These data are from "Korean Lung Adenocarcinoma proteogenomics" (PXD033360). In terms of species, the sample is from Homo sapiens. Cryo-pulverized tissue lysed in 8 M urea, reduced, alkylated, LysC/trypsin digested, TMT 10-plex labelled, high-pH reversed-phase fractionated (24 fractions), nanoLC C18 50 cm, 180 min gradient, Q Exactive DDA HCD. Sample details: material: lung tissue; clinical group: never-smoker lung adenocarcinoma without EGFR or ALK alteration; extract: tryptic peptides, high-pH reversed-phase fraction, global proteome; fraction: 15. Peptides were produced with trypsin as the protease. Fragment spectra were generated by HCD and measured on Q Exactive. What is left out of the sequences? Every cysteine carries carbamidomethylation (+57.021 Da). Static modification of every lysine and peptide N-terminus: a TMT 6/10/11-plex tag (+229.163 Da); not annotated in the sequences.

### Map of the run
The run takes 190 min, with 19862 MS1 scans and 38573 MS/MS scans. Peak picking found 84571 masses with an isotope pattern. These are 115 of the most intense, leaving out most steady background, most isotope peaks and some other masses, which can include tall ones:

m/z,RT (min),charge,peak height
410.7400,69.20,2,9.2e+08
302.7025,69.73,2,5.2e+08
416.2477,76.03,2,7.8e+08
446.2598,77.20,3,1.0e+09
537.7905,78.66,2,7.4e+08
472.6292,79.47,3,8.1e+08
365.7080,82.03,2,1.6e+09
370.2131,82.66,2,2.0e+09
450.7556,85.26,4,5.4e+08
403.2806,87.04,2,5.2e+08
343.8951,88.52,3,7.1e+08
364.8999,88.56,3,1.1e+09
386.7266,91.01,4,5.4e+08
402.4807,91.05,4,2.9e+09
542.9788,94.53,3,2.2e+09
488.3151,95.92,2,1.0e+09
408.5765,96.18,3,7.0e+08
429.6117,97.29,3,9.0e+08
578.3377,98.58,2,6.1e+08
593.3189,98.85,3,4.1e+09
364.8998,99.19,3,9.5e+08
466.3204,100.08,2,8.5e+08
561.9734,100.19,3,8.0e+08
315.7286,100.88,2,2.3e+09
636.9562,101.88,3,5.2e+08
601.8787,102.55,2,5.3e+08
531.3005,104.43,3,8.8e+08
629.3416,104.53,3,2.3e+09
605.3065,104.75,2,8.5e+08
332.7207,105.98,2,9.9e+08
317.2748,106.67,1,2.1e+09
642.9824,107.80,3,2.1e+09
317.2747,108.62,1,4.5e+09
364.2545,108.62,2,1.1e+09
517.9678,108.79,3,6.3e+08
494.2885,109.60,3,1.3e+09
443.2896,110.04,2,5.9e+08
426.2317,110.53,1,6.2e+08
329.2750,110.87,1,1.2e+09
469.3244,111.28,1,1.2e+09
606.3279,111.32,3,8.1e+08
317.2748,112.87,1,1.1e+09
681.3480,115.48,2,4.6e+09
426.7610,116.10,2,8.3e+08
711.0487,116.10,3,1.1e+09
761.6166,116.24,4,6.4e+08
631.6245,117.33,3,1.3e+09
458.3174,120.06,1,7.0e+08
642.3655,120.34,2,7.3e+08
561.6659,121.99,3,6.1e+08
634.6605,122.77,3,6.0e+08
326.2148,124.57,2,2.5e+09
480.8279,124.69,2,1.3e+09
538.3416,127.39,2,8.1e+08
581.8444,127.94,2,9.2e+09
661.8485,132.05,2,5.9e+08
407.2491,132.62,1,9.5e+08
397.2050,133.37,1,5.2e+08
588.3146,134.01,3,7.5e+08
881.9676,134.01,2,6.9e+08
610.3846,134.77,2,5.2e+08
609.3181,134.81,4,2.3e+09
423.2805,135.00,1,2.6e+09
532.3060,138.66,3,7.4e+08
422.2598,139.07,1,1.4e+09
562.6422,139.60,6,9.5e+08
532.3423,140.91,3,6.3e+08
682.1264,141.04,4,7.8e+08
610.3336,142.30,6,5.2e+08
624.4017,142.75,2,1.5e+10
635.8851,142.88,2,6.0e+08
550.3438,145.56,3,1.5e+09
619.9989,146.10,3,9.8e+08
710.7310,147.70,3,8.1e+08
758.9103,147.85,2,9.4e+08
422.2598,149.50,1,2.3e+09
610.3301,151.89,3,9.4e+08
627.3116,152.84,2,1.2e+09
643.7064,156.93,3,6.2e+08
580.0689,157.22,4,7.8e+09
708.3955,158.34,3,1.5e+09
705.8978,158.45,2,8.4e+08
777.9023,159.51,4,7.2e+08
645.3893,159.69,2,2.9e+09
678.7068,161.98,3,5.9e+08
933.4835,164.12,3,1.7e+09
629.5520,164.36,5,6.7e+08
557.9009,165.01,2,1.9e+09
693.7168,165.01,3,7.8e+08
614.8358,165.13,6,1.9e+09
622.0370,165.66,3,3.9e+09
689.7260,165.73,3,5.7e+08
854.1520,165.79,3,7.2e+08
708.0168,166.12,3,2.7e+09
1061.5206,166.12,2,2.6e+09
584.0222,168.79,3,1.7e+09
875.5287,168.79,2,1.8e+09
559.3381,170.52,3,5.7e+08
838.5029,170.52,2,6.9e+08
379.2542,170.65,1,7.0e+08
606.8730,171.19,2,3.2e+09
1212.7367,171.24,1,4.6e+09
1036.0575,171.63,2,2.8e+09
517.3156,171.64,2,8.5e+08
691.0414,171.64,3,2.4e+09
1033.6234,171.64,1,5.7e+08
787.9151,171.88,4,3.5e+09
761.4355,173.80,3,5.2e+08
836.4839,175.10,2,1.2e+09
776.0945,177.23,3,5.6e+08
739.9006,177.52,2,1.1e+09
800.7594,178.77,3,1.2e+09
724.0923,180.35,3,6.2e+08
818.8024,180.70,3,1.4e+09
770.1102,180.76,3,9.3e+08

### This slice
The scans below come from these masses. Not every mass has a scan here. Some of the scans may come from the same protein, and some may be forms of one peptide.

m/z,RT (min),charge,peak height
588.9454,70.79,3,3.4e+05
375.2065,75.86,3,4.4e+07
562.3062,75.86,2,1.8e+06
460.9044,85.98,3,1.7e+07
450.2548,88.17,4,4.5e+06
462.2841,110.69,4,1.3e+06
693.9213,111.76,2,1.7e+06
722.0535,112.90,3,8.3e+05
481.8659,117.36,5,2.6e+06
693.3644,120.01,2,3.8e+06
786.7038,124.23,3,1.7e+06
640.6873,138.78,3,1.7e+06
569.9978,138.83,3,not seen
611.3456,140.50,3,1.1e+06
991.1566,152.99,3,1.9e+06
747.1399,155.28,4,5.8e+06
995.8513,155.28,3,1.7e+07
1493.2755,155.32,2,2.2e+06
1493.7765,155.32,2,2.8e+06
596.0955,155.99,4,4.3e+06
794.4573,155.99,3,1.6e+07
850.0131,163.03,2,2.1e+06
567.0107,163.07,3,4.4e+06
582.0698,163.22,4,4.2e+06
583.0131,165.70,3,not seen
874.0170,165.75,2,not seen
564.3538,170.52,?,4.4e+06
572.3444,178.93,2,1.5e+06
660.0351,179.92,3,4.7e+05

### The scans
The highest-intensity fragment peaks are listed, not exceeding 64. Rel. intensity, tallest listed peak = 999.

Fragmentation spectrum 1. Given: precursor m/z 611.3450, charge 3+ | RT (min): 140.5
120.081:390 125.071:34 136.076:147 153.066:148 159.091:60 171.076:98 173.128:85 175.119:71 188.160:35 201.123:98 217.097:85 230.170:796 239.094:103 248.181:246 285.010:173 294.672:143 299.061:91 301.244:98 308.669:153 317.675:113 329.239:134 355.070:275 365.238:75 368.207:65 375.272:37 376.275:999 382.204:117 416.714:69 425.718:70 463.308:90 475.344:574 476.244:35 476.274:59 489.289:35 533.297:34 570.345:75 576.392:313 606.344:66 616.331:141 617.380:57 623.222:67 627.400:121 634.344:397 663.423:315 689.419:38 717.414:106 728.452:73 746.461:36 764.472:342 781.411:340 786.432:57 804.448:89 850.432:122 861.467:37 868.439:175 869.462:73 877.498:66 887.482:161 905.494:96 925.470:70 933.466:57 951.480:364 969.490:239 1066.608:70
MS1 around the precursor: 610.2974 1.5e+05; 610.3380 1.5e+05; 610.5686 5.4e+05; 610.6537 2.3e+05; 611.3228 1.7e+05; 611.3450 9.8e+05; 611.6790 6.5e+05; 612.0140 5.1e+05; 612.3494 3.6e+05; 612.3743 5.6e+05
Peaks accounted for: 376.275 -> y1; 230.170 -> tag ion; 475.344 -> y2; 634.344 -> b4; 120.081 -> F immonium; 951.480 -> b7-H2O; 764.472 -> y5; 781.411 -> b5; 663.423 -> y4; 576.392 -> y3; 969.490 -> b7; 868.439 -> b6; 616.331 -> b4-H2O; 329.239 -> b1; 850.432 -> b6-H2O; 717.414 -> b5-CH4SO; 301.244 -> a1; 201.123 -> int TV; 905.494 -> b7-CH4SO; 804.448 -> b6-CH4SO; 173.128 -> int TV-CO; 570.345 -> b4-CH4SO; 606.344 -> a4; 476.274 -> b2; 746.461 -> y5-H2O; 533.297 -> b3
Candidate sequences: {"VM(+15.99)GTFSTVTSTVK": 0.99}

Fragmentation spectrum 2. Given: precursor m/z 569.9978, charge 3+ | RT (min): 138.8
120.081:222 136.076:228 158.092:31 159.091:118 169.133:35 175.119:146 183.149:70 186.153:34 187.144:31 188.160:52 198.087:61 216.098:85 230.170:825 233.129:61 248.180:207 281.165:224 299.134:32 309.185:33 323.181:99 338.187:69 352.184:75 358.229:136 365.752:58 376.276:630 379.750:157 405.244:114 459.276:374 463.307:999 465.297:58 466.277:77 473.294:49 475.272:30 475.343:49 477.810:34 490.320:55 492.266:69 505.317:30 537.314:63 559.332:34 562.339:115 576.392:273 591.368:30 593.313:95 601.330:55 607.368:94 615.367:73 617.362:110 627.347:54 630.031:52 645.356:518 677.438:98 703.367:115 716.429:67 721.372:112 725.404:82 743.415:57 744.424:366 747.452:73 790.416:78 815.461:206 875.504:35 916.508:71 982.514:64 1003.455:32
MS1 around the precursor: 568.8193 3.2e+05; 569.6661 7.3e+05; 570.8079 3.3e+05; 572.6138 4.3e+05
Peaks accounted for: 463.307 -> y2; 230.170 -> tag ion; 376.276 -> y1; 645.356 -> b3; 459.276 -> b2; 744.424 -> b4; 576.392 -> y3; 815.461 -> b5; 358.229 -> b1; 159.091 -> W immonium; 617.362 -> a3; 677.438 -> y4; 216.098 -> int TN; 916.508 -> b6; 716.429 -> a4; 198.087 -> int TN-H2O; 627.347 -> b3-H2O; 875.504 -> y6-NH3
Candidate sequences: {"QTWVATNTLSK at M+1": 0.85, "QTWVATN(+0.98)TLSK": 0.10}
Deamidation and a 13C precursor both add about 1 Da.

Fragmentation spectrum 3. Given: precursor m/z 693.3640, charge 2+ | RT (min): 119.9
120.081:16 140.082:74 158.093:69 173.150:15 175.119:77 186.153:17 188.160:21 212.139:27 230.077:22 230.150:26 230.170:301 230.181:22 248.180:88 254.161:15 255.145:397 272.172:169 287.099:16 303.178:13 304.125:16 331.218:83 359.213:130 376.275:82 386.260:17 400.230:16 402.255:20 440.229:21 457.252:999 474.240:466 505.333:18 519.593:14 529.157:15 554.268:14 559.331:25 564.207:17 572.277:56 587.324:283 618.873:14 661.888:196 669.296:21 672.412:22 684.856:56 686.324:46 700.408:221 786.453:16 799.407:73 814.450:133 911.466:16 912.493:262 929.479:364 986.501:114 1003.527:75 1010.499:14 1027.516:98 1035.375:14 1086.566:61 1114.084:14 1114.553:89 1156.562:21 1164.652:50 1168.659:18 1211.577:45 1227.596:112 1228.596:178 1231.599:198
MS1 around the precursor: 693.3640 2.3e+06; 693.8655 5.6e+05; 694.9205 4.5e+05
Peaks accounted for: 457.252 -> y4; 474.240 -> b2; 255.145 -> y2-NH3; 929.479 -> b6; 230.170 -> tag ion; 587.324 -> b3; 912.493 -> y8; 700.408 -> b4; 272.172 -> y2; 814.450 -> b5; 359.213 -> b1; 986.501 -> b7; 1027.516 -> y9; 1114.553 -> b8; 331.218 -> a1; 175.119 -> y1; 799.407 -> y7; 158.093 -> y1-NH3; 1086.566 -> a8; 684.856 -> parent-NH3^2; 572.277 -> y5; 686.324 -> y6; 559.331 -> a3; 230.077 -> int NN(+0.98); 672.412 -> a4; 440.229 -> y4-NH3; 669.296 -> y6-NH3; 786.453 -> a5; 287.099 -> int NN(+0.98)G; 400.230 -> y3; 911.466 -> b6-H2O; 254.161 -> y2-H2O; 1010.499 -> y9-NH3
Candidate sequences: {"EDLLNN(+0.98)GQPR": 0.99}

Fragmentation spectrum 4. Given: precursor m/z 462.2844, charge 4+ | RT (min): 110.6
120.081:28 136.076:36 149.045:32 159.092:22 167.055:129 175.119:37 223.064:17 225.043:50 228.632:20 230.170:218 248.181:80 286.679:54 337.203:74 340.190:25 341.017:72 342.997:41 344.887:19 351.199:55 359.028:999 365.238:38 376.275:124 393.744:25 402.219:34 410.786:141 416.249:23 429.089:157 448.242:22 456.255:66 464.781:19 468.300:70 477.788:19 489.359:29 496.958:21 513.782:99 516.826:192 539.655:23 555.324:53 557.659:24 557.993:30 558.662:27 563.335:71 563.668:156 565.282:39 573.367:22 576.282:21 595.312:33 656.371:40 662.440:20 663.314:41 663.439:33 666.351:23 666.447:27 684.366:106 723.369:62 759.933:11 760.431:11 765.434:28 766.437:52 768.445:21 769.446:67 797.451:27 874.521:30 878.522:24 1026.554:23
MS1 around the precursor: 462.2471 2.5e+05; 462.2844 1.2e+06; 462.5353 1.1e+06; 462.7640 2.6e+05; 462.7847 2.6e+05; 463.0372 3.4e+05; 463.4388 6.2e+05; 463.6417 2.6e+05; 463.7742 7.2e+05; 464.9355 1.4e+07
Peaks accounted for: 230.170 -> tag ion; 516.826 -> y5^2; 410.786 -> y3^2; 376.275 -> y1; 684.366 -> b3-NH3; 513.782 -> b6^2; 468.300 -> y4^2; 351.199 -> b3^2; 286.679 -> b2^2; 555.324 -> b2-NH3; 797.451 -> b4-NH3; 1026.554 -> b6; 416.249 -> b1; 159.092 -> W immonium; 573.367 -> y6^2; 344.887 -> y5^3
Candidate sequences: {"WRELPDSKK": 0.99}

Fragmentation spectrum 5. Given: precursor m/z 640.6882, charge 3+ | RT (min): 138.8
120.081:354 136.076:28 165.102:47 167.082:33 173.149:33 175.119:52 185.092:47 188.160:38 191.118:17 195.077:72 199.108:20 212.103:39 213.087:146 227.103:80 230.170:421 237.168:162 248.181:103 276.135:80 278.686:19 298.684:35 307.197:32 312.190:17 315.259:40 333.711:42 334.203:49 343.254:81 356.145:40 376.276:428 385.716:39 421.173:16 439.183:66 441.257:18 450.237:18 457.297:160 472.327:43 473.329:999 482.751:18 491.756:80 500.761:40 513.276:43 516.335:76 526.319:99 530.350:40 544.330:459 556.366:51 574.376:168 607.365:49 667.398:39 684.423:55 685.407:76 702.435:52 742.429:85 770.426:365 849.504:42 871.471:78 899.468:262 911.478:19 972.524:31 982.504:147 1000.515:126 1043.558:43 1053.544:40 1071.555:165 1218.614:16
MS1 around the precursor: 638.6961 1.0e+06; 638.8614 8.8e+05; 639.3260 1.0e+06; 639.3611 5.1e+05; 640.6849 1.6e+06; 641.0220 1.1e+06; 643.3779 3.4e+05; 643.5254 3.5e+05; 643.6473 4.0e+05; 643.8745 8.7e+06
Peaks accounted for: 473.329 -> y2; 544.330 -> b3; 376.276 -> y1; 230.170 -> tag ion; 770.426 -> b5; 120.081 -> F immonium; 899.468 -> b6; 574.376 -> y3; 1071.555 -> b8; 237.168 -> y2^2; 457.297 -> b2; 982.504 -> b7-H2O; 1000.515 -> b7; 526.319 -> b3-H2O; 742.429 -> a5; 343.254 -> b1; 227.103 -> int PE; 276.135 -> int FQ; 871.471 -> a6; 516.335 -> a3; 685.407 -> y4-NH3; 684.423 -> y4-H2O; 702.435 -> y4; 556.366 -> y3-H2O; 185.092 -> int SP; 1043.558 -> a8; 849.504 -> y5; 1053.544 -> b8-H2O; 315.259 -> a1; 356.145 -> int PEE; 167.082 -> int SP-H2O; 972.524 -> a7; 199.108 -> int TP; 278.686 -> y3-H2O^2; 1218.614 -> b9
Candidate sequences: {"LNSPEETAFQTPK": 0.99}

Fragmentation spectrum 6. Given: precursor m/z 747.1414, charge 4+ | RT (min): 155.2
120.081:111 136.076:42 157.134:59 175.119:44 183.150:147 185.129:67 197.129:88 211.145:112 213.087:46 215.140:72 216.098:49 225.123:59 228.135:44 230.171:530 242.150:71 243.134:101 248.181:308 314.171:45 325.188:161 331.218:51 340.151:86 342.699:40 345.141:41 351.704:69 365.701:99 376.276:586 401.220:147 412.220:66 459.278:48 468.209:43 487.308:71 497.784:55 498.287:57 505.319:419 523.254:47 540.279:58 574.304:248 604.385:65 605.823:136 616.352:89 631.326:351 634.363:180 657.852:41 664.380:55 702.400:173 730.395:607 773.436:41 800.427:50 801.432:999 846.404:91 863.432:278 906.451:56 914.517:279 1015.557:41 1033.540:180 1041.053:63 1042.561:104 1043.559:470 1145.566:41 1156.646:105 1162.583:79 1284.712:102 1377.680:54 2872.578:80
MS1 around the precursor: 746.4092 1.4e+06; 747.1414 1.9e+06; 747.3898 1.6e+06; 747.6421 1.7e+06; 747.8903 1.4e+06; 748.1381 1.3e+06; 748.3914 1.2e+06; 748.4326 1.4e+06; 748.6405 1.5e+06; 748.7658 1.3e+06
Peaks accounted for: 801.432 -> b6; 730.395 -> b5; 376.276 -> y1; 230.171 -> tag ion; 1043.559 -> b8; 505.319 -> y2; 631.326 -> b4; 914.517 -> b7; 863.432 -> y5; 574.304 -> b3; 634.363 -> y3; 1033.540 -> y7; 702.400 -> a5; 325.188 -> int PLN; 183.150 -> int PL-CO; 211.145 -> int PL; 1156.646 -> b9; 1284.712 -> b10; 243.134 -> int LE; 365.701 -> y4-H2O^2; 846.404 -> y5-NH3; 616.352 -> y3-H2O; 1162.583 -> y8; 215.140 -> int LE-CO; 487.308 -> y2-H2O; 242.150 -> int IQ; 185.129 -> int AL; 412.220 -> int PLNS; 157.134 -> int AL-CO; 225.123 -> int LE-H2O; 540.279 -> int PLNSQ; 906.451 -> y14-H2O^2; 1377.680 -> y10; 331.218 -> b1; 216.098 -> int SQ; 459.278 -> b2; 314.171 -> int ALE; 228.135 -> int LN; 345.141 -> int SQE; 773.436 -> a6
Candidate sequences: {"TQDGVALEIQPLNSQEGIDNEEK": 0.99}

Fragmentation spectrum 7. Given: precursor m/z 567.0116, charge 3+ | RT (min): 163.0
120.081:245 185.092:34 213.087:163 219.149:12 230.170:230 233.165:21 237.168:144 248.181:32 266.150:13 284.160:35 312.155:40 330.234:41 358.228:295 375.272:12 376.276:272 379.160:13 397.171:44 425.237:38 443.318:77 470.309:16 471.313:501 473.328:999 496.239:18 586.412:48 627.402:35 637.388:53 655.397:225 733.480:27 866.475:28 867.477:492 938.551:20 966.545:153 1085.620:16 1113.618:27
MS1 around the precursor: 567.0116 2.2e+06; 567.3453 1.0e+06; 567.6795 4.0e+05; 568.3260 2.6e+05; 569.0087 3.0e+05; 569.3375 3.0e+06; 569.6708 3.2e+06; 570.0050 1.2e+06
Peaks accounted for: 473.328 -> y2; 471.313 -> b2; 867.477 -> b6; 358.228 -> b1; 376.276 -> y1; 120.081 -> F immonium; 230.170 -> tag ion; 655.397 -> b4; 213.087 -> int PD; 966.545 -> b7; 237.168 -> y2^2; 443.318 -> a2; 637.388 -> b4-H2O; 586.412 -> y3; 397.171 -> int PSPD; 330.234 -> a1; 312.155 -> int PDV; 627.402 -> a4; 185.092 -> int PS; 733.480 -> y4; 1113.618 -> b8; 938.551 -> a7; 496.239 -> int PSPDV; 1085.620 -> a8
Candidate sequences: {"QIPSPDVFLPK": 0.99}

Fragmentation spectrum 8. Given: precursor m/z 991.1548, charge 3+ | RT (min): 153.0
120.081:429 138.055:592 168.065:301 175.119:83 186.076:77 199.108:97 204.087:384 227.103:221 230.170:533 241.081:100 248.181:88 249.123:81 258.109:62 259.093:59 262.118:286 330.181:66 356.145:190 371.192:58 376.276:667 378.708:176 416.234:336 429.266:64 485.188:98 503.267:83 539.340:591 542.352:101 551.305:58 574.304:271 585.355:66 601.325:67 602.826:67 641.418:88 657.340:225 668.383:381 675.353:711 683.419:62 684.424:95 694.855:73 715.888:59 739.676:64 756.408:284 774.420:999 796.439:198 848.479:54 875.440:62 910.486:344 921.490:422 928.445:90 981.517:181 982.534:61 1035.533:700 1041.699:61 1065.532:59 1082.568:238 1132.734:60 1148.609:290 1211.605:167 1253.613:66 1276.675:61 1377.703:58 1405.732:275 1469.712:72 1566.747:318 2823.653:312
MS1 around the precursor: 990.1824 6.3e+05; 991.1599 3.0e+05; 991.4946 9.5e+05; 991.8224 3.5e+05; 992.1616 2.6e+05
Peaks accounted for: 774.420 -> b6; 675.353 -> b5; 1035.533 -> b8; 376.276 -> y1; 539.340 -> y2; 230.170 -> tag ion; 120.081 -> F immonium; 921.490 -> b7; 668.383 -> y3; 910.486 -> y5; 416.234 -> b2; 1566.747 -> y11; 1148.609 -> b9; 262.118 -> int FN; 756.408 -> b6-H2O; 574.304 -> b4; 1082.568 -> y7; 657.340 -> b5-H2O; 227.103 -> int EP; 796.439 -> y4; 356.145 -> int EPE; 981.517 -> y6; 1211.605 -> y8; 241.081 -> int EE-H2O; 485.188 -> int EPEE; 199.108 -> int EP-CO; 503.267 -> b3; 258.109 -> int QE; 1276.675 -> b10; 259.093 -> int EE; 371.192 -> int IQE
Candidate sequences: {"ADSATVFNIQEPEEETANQEYK": 0.99}

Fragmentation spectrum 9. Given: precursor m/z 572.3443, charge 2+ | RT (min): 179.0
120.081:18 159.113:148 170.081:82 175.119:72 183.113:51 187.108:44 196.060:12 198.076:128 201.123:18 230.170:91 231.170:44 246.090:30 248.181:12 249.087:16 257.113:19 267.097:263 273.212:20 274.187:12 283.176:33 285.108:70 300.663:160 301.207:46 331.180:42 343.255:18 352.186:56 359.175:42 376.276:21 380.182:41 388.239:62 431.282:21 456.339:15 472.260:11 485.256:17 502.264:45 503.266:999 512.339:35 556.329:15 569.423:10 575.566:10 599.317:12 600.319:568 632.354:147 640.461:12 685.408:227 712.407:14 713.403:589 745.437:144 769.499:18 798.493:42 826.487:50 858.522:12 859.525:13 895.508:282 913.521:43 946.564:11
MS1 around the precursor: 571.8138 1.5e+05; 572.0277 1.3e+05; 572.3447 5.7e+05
Peaks accounted for: 503.266 -> b3; 713.403 -> b5; 600.319 -> b4; 895.508 -> b7-H2O; 685.408 -> a5; 159.113 -> int SV-CO; 230.170 -> tag ion; 388.239 -> b2; 183.113 -> int LS-H2O; 826.487 -> b6; 301.207 -> b1; 187.108 -> int SV; 231.170 -> y2; 913.521 -> b7; 798.493 -> a6; 431.282 -> y4; 273.212 -> a1; 201.123 -> int LS; 485.256 -> b3-H2O
Candidate sequences: {"ASDPLLSVL": 0.99}

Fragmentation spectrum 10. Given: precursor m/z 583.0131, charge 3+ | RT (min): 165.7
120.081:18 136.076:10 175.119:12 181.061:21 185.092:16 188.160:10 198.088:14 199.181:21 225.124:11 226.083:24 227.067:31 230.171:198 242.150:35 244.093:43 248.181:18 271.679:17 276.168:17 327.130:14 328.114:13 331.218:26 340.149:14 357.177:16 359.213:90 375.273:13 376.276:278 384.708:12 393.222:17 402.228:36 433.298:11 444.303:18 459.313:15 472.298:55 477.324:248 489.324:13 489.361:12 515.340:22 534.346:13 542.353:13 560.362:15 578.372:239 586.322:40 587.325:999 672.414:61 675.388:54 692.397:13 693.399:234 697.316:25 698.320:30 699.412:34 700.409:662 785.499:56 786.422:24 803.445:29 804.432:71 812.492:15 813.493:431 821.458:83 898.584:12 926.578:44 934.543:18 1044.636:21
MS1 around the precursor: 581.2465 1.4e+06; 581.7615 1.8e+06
Peaks accounted for: 587.325 -> b3; 700.409 -> b4; 813.493 -> b5; 376.276 -> y1; 477.324 -> y2; 578.372 -> y3; 693.399 -> y4; 230.171 -> tag ion; 359.213 -> b1; 821.458 -> y5; 804.432 -> y5-NH3; 672.414 -> a4; 785.499 -> a5; 472.298 -> b2; 675.388 -> y4-H2O; 926.578 -> b6; 244.093 -> int QD; 402.228 -> y5-H2O^2; 242.150 -> int LQ; 803.445 -> y5-H2O; 331.218 -> a1; 444.303 -> a2; 934.543 -> y6; 357.177 -> int LQD; 560.362 -> y3-H2O; 459.313 -> y2-H2O; 898.584 -> a6
Candidate sequences: {"ELDILLQDTTK": 0.99}

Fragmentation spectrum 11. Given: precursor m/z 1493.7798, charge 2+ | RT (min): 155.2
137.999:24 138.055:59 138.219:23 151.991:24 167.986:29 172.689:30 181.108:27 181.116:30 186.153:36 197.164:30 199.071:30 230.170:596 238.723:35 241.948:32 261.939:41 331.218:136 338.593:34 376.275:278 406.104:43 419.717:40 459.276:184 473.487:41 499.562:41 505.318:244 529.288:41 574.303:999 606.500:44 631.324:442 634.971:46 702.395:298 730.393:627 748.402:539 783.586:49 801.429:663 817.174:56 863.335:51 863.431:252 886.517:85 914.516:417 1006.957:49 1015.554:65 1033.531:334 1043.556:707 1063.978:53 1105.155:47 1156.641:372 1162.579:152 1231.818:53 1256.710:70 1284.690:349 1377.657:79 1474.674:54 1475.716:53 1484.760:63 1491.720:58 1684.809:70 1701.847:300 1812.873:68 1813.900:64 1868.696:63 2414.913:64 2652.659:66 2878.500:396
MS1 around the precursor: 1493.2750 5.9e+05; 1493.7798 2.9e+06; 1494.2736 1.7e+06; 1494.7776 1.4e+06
Peaks accounted for: 574.303 -> b3; 1043.556 -> b8; 801.429 -> b6; 730.393 -> b5; 230.170 -> tag ion; 748.402 -> y4; 631.324 -> b4; 914.516 -> b7; 1156.641 -> b9; 1284.690 -> b10; 1033.531 -> y7; 1701.847 -> y13; 702.395 -> a5; 376.275 -> y1; 863.431 -> y5; 505.318 -> y2; 459.276 -> b2; 1162.579 -> y8; 331.218 -> b1; 886.517 -> a7; 1377.657 -> y10; 1256.710 -> a10; 1684.809 -> y13-NH3; 1812.873 -> y14-NH3; 1015.554 -> a8; 1484.760 -> parent-NH3^2; 1491.720 -> y11; 1474.674 -> y11-NH3
Candidate sequences: {"TQDGVALEIQPLNSQEGIDNEEK at M+1": 0.99}

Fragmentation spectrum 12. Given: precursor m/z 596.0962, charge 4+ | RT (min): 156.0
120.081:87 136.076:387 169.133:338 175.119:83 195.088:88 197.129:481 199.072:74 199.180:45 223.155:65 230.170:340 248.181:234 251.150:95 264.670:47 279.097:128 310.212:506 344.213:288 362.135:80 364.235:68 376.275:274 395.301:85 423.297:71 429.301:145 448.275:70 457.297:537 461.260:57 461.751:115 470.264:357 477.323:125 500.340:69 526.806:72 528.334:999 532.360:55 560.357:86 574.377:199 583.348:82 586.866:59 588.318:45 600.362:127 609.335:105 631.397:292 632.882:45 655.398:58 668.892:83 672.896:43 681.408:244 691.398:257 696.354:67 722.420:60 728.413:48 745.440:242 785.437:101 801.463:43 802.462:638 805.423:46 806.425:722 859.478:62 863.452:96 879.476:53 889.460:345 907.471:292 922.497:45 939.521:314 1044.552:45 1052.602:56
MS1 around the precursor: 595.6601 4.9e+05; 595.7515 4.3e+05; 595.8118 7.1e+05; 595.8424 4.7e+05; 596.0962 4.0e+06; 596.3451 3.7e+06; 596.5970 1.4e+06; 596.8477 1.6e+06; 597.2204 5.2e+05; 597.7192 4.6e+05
Peaks accounted for: 528.334 -> b3; 806.425 -> b5; 802.462 -> y6; 457.297 -> b2; 310.212 -> int LPV; 197.129 -> int PV; 136.076 -> Y immonium; 470.264 -> y7^2; 889.460 -> b6-H2O; 230.170 -> tag ion; 169.133 -> int PV-CO; 939.521 -> y7; 907.471 -> b6; 631.397 -> y4; 344.213 -> b1; 376.275 -> y1; 691.398 -> b4; 681.408 -> y11^2; 745.440 -> y5; 574.377 -> y3; 429.301 -> a2; 279.097 -> int YD; 477.323 -> y2; 461.751 -> y7-NH3^2; 785.437 -> y6-NH3; 251.150 -> int IH; 195.088 -> int HG; 560.357 -> int PVLIH; 583.348 -> y9^2; 526.806 -> y8^2; 423.297 -> int LPVL; 500.340 -> a3; 364.235 -> int LIH; 223.155 -> int IH-CO; 461.260 -> y7-H2O^2; 1052.602 -> y8; 879.476 -> a6; 728.413 -> y5-NH3; 632.882 -> y10^2; 922.497 -> y7-NH3; 672.896 -> y11-NH3^2
Candidate sequences: {"NLAYDTLPVLIHGNGPTK": 0.99}

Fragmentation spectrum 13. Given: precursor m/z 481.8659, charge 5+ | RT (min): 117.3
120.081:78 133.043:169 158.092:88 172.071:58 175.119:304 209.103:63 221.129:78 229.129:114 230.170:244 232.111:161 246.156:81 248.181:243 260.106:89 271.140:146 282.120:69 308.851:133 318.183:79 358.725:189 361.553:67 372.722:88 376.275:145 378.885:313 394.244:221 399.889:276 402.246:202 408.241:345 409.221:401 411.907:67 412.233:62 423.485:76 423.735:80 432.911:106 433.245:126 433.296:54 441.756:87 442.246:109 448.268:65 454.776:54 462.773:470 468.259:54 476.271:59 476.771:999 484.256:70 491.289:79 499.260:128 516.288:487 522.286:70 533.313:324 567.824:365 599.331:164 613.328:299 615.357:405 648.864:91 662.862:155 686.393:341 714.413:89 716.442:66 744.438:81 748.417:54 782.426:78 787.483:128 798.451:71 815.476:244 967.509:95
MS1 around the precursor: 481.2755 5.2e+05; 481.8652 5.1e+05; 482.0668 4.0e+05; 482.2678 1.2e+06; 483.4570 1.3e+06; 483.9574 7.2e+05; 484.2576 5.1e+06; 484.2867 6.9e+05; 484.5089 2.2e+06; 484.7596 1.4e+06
Peaks accounted for: 476.771 -> b6^2; 516.288 -> y5; 615.357 -> y6; 409.221 -> b8^3; 408.241 -> b5^2; 686.393 -> y7; 533.313 -> b7^2; 175.119 -> y1; 613.328 -> b8^2; 230.170 -> tag ion; 815.476 -> b5; 402.246 -> y4; 133.043 -> C(cam) immonium; 232.111 -> int CV-CO; 662.862 -> b9^2; 271.140 -> int VNG; 499.260 -> y5-NH3; 787.483 -> a5; 229.129 -> y2-NH3; 442.246 -> b9^3; 967.509 -> y10; 260.106 -> int CV; 158.092 -> y1-NH3; 372.722 -> b4^2; 246.156 -> y2; 744.438 -> b4; 318.183 -> b6^3; 782.426 -> b12-H2O^2; 798.451 -> b5-NH3; 484.256 -> y10^2; 282.120 -> int GSH; 716.442 -> a4; 209.103 -> int AH; 412.233 -> y8^2; 172.071 -> int NG; 468.259 -> b6-NH3^2
Candidate sequences: {"RINMAHLCVIGSHAVNGVAR at M+1": 0.99}

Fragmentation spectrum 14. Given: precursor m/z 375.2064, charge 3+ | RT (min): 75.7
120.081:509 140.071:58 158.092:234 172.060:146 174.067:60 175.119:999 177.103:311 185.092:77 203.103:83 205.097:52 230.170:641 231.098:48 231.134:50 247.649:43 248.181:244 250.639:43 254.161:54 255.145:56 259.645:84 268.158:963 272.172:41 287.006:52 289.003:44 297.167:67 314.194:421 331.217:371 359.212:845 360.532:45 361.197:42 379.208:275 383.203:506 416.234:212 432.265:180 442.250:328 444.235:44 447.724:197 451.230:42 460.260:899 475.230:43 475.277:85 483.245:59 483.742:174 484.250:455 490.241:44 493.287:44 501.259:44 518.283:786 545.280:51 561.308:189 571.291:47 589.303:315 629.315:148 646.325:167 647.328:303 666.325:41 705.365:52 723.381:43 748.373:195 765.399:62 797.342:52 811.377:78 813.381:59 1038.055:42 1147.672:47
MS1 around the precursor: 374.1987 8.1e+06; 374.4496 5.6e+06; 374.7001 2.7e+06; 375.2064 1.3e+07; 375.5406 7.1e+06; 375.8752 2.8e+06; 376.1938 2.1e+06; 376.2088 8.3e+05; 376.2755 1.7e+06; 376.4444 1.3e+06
Peaks accounted for: 175.119 -> y1; 268.158 -> y4^2; 460.260 -> b2; 359.212 -> b1; 518.283 -> y4-NH3; 230.170 -> tag ion; 120.081 -> F immonium; 383.203 -> y6^2; 314.194 -> y2-NH3; 331.217 -> y2; 442.250 -> b2-H2O; 589.303 -> b3; 177.103 -> int GF-CO; 647.328 -> y5-NH3; 158.092 -> y1-NH3; 748.373 -> y6-NH3; 561.308 -> a3; 432.265 -> a2; 646.325 -> b4; 259.645 -> y4-NH3^2; 203.103 -> int TE-CO; 765.399 -> y6; 205.097 -> int GF; 231.134 -> y3-NH3^2; 231.098 -> int TE; 571.291 -> b3-H2O; 490.241 -> int EGFR; 361.197 -> int GFR
Candidate sequences: {"ETEGFRR": 0.98}

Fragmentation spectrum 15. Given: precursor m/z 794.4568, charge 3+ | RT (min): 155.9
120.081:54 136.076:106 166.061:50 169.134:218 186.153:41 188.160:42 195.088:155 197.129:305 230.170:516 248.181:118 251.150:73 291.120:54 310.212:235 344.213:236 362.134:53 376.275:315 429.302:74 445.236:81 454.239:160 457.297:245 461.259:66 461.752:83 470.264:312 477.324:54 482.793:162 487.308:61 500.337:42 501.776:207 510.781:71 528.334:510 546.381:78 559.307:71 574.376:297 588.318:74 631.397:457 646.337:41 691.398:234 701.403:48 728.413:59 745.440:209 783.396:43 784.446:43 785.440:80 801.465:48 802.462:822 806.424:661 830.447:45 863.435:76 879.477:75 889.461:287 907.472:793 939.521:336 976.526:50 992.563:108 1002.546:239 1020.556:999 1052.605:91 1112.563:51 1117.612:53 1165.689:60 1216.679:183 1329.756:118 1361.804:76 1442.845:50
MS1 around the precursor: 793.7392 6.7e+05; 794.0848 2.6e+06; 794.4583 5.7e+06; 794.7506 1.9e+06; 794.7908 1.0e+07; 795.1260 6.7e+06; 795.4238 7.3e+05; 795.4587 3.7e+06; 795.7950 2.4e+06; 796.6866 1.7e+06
Same neutral mass as scan 12, at another charge and at about the same time. The peaks in common include that scan's y2, y3, y4, y5, y6, y7, y7^2 and y8.
Peaks accounted for: 1020.556 -> b7; 802.462 -> y6; 907.472 -> b6; 806.424 -> b5; 230.170 -> tag ion; 528.334 -> b3; 631.397 -> y4; 939.521 -> y7; 376.275 -> y1; 470.264 -> y7^2; 197.129 -> int PV; 574.376 -> y3; 889.461 -> b6-H2O; 457.297 -> b2; 1002.546 -> b7-H2O; 344.213 -> b1; 310.212 -> int LPV; 691.398 -> b4; 169.134 -> int PV-CO; 745.440 -> y5; 1216.679 -> b9; 195.088 -> int HG; 1329.756 -> b10; 992.563 -> a7; 136.076 -> Y immonium; 1052.605 -> y8; 461.752 -> y7-NH3^2; 785.440 -> y6-NH3; 1361.804 -> y11; 879.477 -> a6; 429.302 -> a2; 251.150 -> int IH; 461.259 -> y7-H2O^2; 1165.689 -> y9; 728.413 -> y5-NH3; 477.324 -> y2; 1117.612 -> b8; 1442.845 -> b11; 784.446 -> y6-H2O; 500.337 -> a3
Candidate sequences: {"NLAYDTLPVLIHGNGPTK": 0.99}

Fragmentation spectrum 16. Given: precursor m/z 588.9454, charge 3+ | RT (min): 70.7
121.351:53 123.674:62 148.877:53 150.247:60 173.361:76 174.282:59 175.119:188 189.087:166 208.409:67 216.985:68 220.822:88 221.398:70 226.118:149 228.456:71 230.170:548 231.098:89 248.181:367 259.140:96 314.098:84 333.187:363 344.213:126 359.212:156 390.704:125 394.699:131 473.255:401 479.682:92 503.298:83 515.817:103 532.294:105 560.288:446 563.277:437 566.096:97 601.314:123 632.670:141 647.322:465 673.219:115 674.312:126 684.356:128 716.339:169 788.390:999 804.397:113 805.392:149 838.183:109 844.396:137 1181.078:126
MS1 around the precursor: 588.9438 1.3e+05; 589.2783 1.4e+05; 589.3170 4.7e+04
Peaks accounted for: 788.390 -> y7; 230.170 -> tag ion; 647.322 -> b4; 560.288 -> b3; 563.277 -> y5; 473.255 -> b2; 333.187 -> y3; 175.119 -> y1; 716.339 -> b5-H2O; 359.212 -> b1; 226.118 -> int PQ; 844.396 -> b6-H2O; 394.699 -> y7^2; 674.312 -> y6-NH3; 532.294 -> a3; 259.140 -> y2-NH3; 231.098 -> int TE
Candidate sequences: {"ENSSSQDPQTEGTR": 0.95}

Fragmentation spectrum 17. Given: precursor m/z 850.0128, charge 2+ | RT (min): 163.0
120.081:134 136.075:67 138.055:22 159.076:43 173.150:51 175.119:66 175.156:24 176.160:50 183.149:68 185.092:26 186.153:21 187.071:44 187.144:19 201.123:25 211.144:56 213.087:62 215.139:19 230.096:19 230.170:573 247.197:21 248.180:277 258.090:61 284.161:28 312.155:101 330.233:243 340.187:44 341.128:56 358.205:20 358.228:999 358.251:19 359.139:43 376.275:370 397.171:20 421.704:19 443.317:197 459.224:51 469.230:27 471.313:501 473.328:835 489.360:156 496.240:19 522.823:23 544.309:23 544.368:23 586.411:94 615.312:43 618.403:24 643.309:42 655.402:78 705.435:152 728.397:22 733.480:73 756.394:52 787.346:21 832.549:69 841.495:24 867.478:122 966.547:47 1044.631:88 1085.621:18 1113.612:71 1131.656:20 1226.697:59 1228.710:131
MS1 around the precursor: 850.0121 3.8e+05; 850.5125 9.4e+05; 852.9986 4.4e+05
Same neutral mass as scan 7, at another charge and at about the same time. The peaks in common include scan 7's b4, b6, b7, b8, y1, y2, y3 and y4.
Peaks accounted for: 358.228 -> b1; 473.328 -> y2; 230.170 -> tag ion; 471.313 -> b2; 376.275 -> y1; 330.233 -> a1; 443.317 -> a2; 120.081 -> F immonium; 1228.710 -> y9; 867.478 -> b6; 312.155 -> int PDV; 586.411 -> y3; 1044.631 -> y7; 655.402 -> b4; 733.480 -> y4; 1113.612 -> b8; 832.549 -> y5; 183.149 -> int IP-CO; 213.087 -> int PD; 1226.697 -> b9; 211.144 -> int IP; 459.224 -> int PDVF; 966.547 -> b7; 643.309 -> int PSPDVF; 185.092 -> int PS; 841.495 -> parent-NH3^2; 522.823 -> y7^2; 397.171 -> int PSPD; 1131.656 -> y8; 496.240 -> int PSPDV; 1085.621 -> a8
Candidate sequences: {"QIPSPDVFLPK": 0.99}

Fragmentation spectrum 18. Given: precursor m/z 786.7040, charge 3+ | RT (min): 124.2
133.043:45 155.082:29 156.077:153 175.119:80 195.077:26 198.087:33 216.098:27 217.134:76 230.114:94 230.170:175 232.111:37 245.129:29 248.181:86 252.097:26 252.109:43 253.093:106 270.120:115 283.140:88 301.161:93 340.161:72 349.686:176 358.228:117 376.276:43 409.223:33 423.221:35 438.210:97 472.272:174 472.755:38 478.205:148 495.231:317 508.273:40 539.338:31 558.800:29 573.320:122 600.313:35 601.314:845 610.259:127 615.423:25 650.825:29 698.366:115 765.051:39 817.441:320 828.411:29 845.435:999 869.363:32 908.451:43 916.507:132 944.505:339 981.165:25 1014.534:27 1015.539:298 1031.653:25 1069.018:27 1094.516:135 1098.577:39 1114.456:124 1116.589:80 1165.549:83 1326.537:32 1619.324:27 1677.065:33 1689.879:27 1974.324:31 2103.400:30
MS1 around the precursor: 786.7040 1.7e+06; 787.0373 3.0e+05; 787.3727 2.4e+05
Peaks accounted for: 845.435 -> b5; 601.314 -> b3; 944.505 -> b6; 817.441 -> a5; 495.231 -> y5; 1015.539 -> b7; 230.170 -> tag ion; 472.272 -> b2; 156.077 -> y1; 478.205 -> y5-NH3; 916.507 -> a6; 610.259 -> y6; 1114.456 -> y11; 573.320 -> a3; 358.228 -> b1; 698.366 -> b4; 270.120 -> y2; 253.093 -> y2-NH3; 438.210 -> y4; 230.114 -> int TQ; 283.140 -> int PAN; 1116.589 -> b8; 217.134 -> int PF-CO; 340.161 -> int GPAN; 133.043 -> C(cam) immonium; 252.109 -> y2-H2O; 1098.577 -> b8-H2O; 198.087 -> int QS-H2O; 869.363 -> y8; 1326.537 -> y13-NH3; 155.082 -> int GP; 828.411 -> b5-NH3; 245.129 -> int PF; 216.098 -> int QS
Candidate sequences: {"QNEPFVATQSSACVDGPANH": 0.99}

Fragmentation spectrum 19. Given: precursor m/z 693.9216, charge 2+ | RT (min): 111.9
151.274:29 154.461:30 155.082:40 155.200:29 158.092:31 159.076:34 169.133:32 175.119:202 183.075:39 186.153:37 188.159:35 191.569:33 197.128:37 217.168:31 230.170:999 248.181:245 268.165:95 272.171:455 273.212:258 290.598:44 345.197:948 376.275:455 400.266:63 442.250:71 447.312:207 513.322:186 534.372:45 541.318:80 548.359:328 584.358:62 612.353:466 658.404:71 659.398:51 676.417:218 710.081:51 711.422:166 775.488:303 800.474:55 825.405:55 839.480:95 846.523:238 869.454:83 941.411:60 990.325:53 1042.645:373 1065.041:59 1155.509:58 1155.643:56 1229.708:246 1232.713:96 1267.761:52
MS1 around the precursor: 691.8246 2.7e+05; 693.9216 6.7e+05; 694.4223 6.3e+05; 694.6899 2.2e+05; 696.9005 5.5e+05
Peaks accounted for: 230.170 -> tag ion; 345.197 -> b1; 612.353 -> b4; 376.275 -> y1; 1042.645 -> y8; 548.359 -> y3; 775.488 -> y5; 846.523 -> y6; 676.417 -> y4; 447.312 -> y2; 513.322 -> a3; 711.422 -> b5; 268.165 -> int PVA; 839.480 -> b6; 541.318 -> b3; 442.250 -> b2; 658.404 -> y4-H2O; 584.358 -> a4; 659.398 -> y4-NH3; 197.128 -> int PV; 169.133 -> int PV-CO
Candidate sequences: {"DPVAVQTAK": 0.99}

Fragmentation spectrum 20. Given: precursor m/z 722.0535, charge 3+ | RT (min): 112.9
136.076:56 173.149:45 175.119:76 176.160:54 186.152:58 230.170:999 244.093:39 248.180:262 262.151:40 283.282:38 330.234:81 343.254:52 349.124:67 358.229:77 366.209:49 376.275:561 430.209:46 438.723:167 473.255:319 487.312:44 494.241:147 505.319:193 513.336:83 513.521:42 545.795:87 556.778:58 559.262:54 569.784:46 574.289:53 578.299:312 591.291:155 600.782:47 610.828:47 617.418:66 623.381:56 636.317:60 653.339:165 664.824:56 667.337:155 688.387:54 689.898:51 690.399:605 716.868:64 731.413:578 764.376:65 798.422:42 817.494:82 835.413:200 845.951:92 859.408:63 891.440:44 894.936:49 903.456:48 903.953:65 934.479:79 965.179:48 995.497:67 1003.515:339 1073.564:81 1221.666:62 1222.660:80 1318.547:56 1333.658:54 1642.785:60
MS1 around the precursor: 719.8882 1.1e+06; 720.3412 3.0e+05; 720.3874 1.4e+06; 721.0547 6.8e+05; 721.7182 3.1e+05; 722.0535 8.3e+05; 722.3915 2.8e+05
Peaks accounted for: 230.170 -> tag ion; 731.413 -> y4; 376.275 -> y1; 473.255 -> b2; 835.413 -> b5; 505.319 -> y2; 667.337 -> b9^2; 845.951 -> y12^2; 545.795 -> b7^2; 330.234 -> a1; 1073.564 -> y7; 934.479 -> b6; 358.229 -> b1; 764.376 -> b4; 903.953 -> y13^2 iso1; 716.868 -> b10^2; 636.317 -> b3; 136.076 -> Y immonium; 1333.658 -> b9; 366.209 -> y4^2; 903.456 -> y13^2; 487.312 -> y2-H2O
Candidate sequences: {"QDYQAVRNEVPEEK at M+1": 0.99}

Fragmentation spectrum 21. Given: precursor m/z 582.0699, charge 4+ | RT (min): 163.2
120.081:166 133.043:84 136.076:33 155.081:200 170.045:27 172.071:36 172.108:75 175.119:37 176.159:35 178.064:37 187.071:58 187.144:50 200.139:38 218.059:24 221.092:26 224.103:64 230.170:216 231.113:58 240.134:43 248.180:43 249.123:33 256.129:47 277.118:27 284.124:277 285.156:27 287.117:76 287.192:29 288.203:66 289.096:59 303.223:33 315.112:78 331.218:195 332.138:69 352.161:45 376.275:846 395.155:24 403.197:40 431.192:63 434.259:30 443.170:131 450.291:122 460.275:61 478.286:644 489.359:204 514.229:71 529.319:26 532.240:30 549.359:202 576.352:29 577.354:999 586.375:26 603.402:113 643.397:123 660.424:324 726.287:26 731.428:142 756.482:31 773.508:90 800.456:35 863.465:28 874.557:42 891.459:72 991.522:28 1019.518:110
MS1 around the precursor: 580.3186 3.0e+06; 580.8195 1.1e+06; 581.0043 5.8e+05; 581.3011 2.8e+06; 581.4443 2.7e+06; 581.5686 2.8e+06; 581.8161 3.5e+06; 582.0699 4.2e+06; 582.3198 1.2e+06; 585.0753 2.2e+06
Peaks accounted for: 577.354 -> b3; 376.275 -> y1; 478.286 -> b2; 660.424 -> y4; 284.124 -> int PGE; 230.170 -> tag ion; 489.359 -> y2; 549.359 -> a3; 155.081 -> int PG; 331.218 -> b1; 120.081 -> F immonium; 731.428 -> b5; 443.170 -> int PGCQ; 643.397 -> y4-NH3; 450.291 -> a2; 603.402 -> y3; 1019.518 -> b7; 773.508 -> y5; 133.043 -> C(cam) immonium; 315.112 -> int PGC; 891.459 -> b6; 431.192 -> int PGEF; 460.275 -> b2-H2O; 289.096 -> int CQ; 231.113 -> int FT-H2O; 187.071 -> int GE; 874.557 -> y6; 172.071 -> int GN; 249.123 -> int FT; 303.223 -> a1; 756.482 -> y5-NH3; 532.240 -> int PGEFT; 863.465 -> a6; 991.522 -> a7; 277.118 -> int EF; 285.156 -> int LGN; 586.375 -> y3-NH3; 218.059 -> int GC
Candidate sequences: {"TFVPGCQPGEFTLGNIK at M+2": 0.99}

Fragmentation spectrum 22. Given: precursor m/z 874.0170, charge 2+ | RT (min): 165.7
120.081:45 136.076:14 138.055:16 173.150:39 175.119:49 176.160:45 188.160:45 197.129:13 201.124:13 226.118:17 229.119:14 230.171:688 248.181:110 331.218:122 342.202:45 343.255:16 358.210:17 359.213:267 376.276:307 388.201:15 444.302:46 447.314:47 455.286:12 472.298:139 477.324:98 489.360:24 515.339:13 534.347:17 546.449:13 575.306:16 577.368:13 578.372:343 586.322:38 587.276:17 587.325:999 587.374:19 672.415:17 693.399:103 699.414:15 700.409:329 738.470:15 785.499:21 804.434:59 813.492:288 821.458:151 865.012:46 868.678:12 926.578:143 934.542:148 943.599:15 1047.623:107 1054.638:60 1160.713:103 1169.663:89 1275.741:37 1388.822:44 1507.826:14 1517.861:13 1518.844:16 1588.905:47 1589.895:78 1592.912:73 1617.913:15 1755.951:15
Same neutral mass as scan 10, in a different charge state and at about the same time. Recurring here: scan 10's b5, b6, y1, y2, y3, y4, y5 and y6.
Peaks accounted for: 587.325 -> b3; 230.171 -> tag ion; 578.372 -> y3; 700.409 -> b4; 376.276 -> y1; 813.492 -> b5; 359.213 -> b1; 821.458 -> y5; 934.542 -> y6; 926.578 -> b6; 472.298 -> b2; 331.218 -> a1; 1047.623 -> y7; 693.399 -> y4; 1160.713 -> y8; 477.324 -> y2; 1169.663 -> b8; 1054.638 -> b7; 804.434 -> y5-NH3; 865.012 -> parent-H2O^2; 444.302 -> a2; 342.202 -> int LDI; 1388.822 -> y10; 1275.741 -> y9; 785.499 -> a5; 672.415 -> a4; 229.119 -> int LD; 201.124 -> int LD-CO; 455.286 -> int LDIL
Candidate sequences: {"ELDILLQDTTK": 0.99}

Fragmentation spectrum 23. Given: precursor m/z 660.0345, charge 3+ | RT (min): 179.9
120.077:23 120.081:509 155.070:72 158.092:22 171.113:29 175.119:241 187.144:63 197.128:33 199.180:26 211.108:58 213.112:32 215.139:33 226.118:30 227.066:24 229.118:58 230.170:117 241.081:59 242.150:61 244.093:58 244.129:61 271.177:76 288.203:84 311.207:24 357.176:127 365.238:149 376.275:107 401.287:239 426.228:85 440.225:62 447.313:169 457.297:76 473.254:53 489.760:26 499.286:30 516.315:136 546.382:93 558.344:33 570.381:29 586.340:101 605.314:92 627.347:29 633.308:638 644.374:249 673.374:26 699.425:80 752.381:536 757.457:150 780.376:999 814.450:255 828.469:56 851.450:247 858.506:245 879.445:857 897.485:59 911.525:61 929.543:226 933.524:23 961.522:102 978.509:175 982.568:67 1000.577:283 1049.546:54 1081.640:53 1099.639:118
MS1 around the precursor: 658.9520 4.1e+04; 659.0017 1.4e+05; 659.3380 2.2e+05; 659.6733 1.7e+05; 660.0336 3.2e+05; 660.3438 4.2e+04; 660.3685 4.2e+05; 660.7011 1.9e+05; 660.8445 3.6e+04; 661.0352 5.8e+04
Peaks accounted for: 780.376 -> b4; 879.445 -> b5; 633.308 -> b3; 752.381 -> a4; 120.081 -> F immonium; 1000.577 -> y9; 644.374 -> y5; 851.450 -> a5; 858.506 -> y7; 175.119 -> y1; 401.287 -> y3; 929.543 -> y8; 978.509 -> b6; 757.457 -> y6; 516.315 -> y4; 357.176 -> int LQD; 1099.639 -> y10; 230.170 -> tag ion; 605.314 -> a3; 288.203 -> y2; 271.177 -> y2-NH3; 982.568 -> y9-H2O; 187.144 -> int TL-CO; 244.129 -> int AAT; 242.150 -> int LQ; 911.525 -> y8-H2O; 244.093 -> int QD; 229.118 -> int DI; 1049.546 -> b7; 1081.640 -> y10-H2O; 197.128 -> int TL-H2O; 215.139 -> int TL; 499.286 -> y4-NH3; 226.118 -> int AAT-H2O; 171.113 -> int VA; 627.347 -> y5-NH3; 158.092 -> y1-NH3
Candidate sequences: {"Q(-17.03)EYFVVAATLQDIIR": 0.70}

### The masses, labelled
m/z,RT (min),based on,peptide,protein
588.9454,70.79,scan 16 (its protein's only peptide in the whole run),ENSSSQDPQTEGTR,PVR (rests on one peptide)
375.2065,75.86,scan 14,ETEGFRR,PLOD1
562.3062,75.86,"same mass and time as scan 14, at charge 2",ETEGFRR,PLOD1
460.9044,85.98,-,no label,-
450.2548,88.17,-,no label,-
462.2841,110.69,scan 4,WRELPDSKK,TFAM
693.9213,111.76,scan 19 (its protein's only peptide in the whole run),DPVAVQTAK,VRK2 (rests on one peptide)
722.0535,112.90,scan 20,QDYQAVRNEVPEEK at M+1,ATP2B4
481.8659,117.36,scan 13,RINMAHLCVIGSHAVNGVAR at M+1,PYGB
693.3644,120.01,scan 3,EDLLNN(+0.98)GQPR,PALLD
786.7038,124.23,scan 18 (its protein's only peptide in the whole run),QNEPFVATQSSACVDGPANH,KCNK1 (rests on one peptide)
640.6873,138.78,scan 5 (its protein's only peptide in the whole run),LNSPEETAFQTPK,NDC1 (rests on one peptide)
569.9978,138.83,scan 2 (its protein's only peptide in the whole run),QTWVATNTLSK at M+1,ZSWIM8 (rests on one peptide)
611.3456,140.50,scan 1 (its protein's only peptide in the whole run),VM(+15.99)GTFSTVTSTVK,SRPRA (rests on one peptide)
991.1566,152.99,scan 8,ADSATVFNIQEPEEETANQEYK,PALLD
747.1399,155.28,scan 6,TQDGVALEIQPLNSQEGIDNEEK,ATP2B4
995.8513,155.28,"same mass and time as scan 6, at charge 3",TQDGVALEIQPLNSQEGIDNEEK,ATP2B4
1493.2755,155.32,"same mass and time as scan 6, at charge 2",TQDGVALEIQPLNSQEGIDNEEK,ATP2B4
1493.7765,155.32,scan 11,TQDGVALEIQPLNSQEGIDNEEK at M+1,ATP2B4
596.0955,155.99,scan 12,NLAYDTLPVLIHGNGPTK,PLOD1
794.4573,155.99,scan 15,NLAYDTLPVLIHGNGPTK,PLOD1
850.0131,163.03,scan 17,QIPSPDVFLPK,ATP2B4
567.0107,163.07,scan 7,QIPSPDVFLPK,ATP2B4
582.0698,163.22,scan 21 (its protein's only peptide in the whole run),TFVPGCQPGEFTLGNIK at M+2,LCN2 (rests on one peptide)
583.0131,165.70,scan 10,ELDILLQDTTK,CHMP7
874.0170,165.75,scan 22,ELDILLQDTTK,CHMP7
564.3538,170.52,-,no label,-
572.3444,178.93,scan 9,ASDPLLSVL,PIP4K2A
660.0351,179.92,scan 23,Q(-17.03)EYFVVAATLQDIIR (uncertain),"PYGB (or a close relative), if the peptide is right"

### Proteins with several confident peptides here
- Scans 3 and 8: 2 peptides of Palladin (PALLD, Q8WX93). These scans cover residues 916-925 and 939-960 of its 1383 residues.
- Scans 6, 7, 11, 17 and 20: 3 peptides of Plasma membrane calcium-transporting ATPase 4 (ATP2B4, P23634). These scans cover residues 315-337, 489-499 and 548-561 of its 1241 residues.
- Scans 12, 14 and 15: 2 peptides of Procollagen-lysine,2-oxoglutarate 5-dioxygenase 1 (PLOD1, Q02809). These scans cover residues 37-43 and 230-247 of its 727 residues.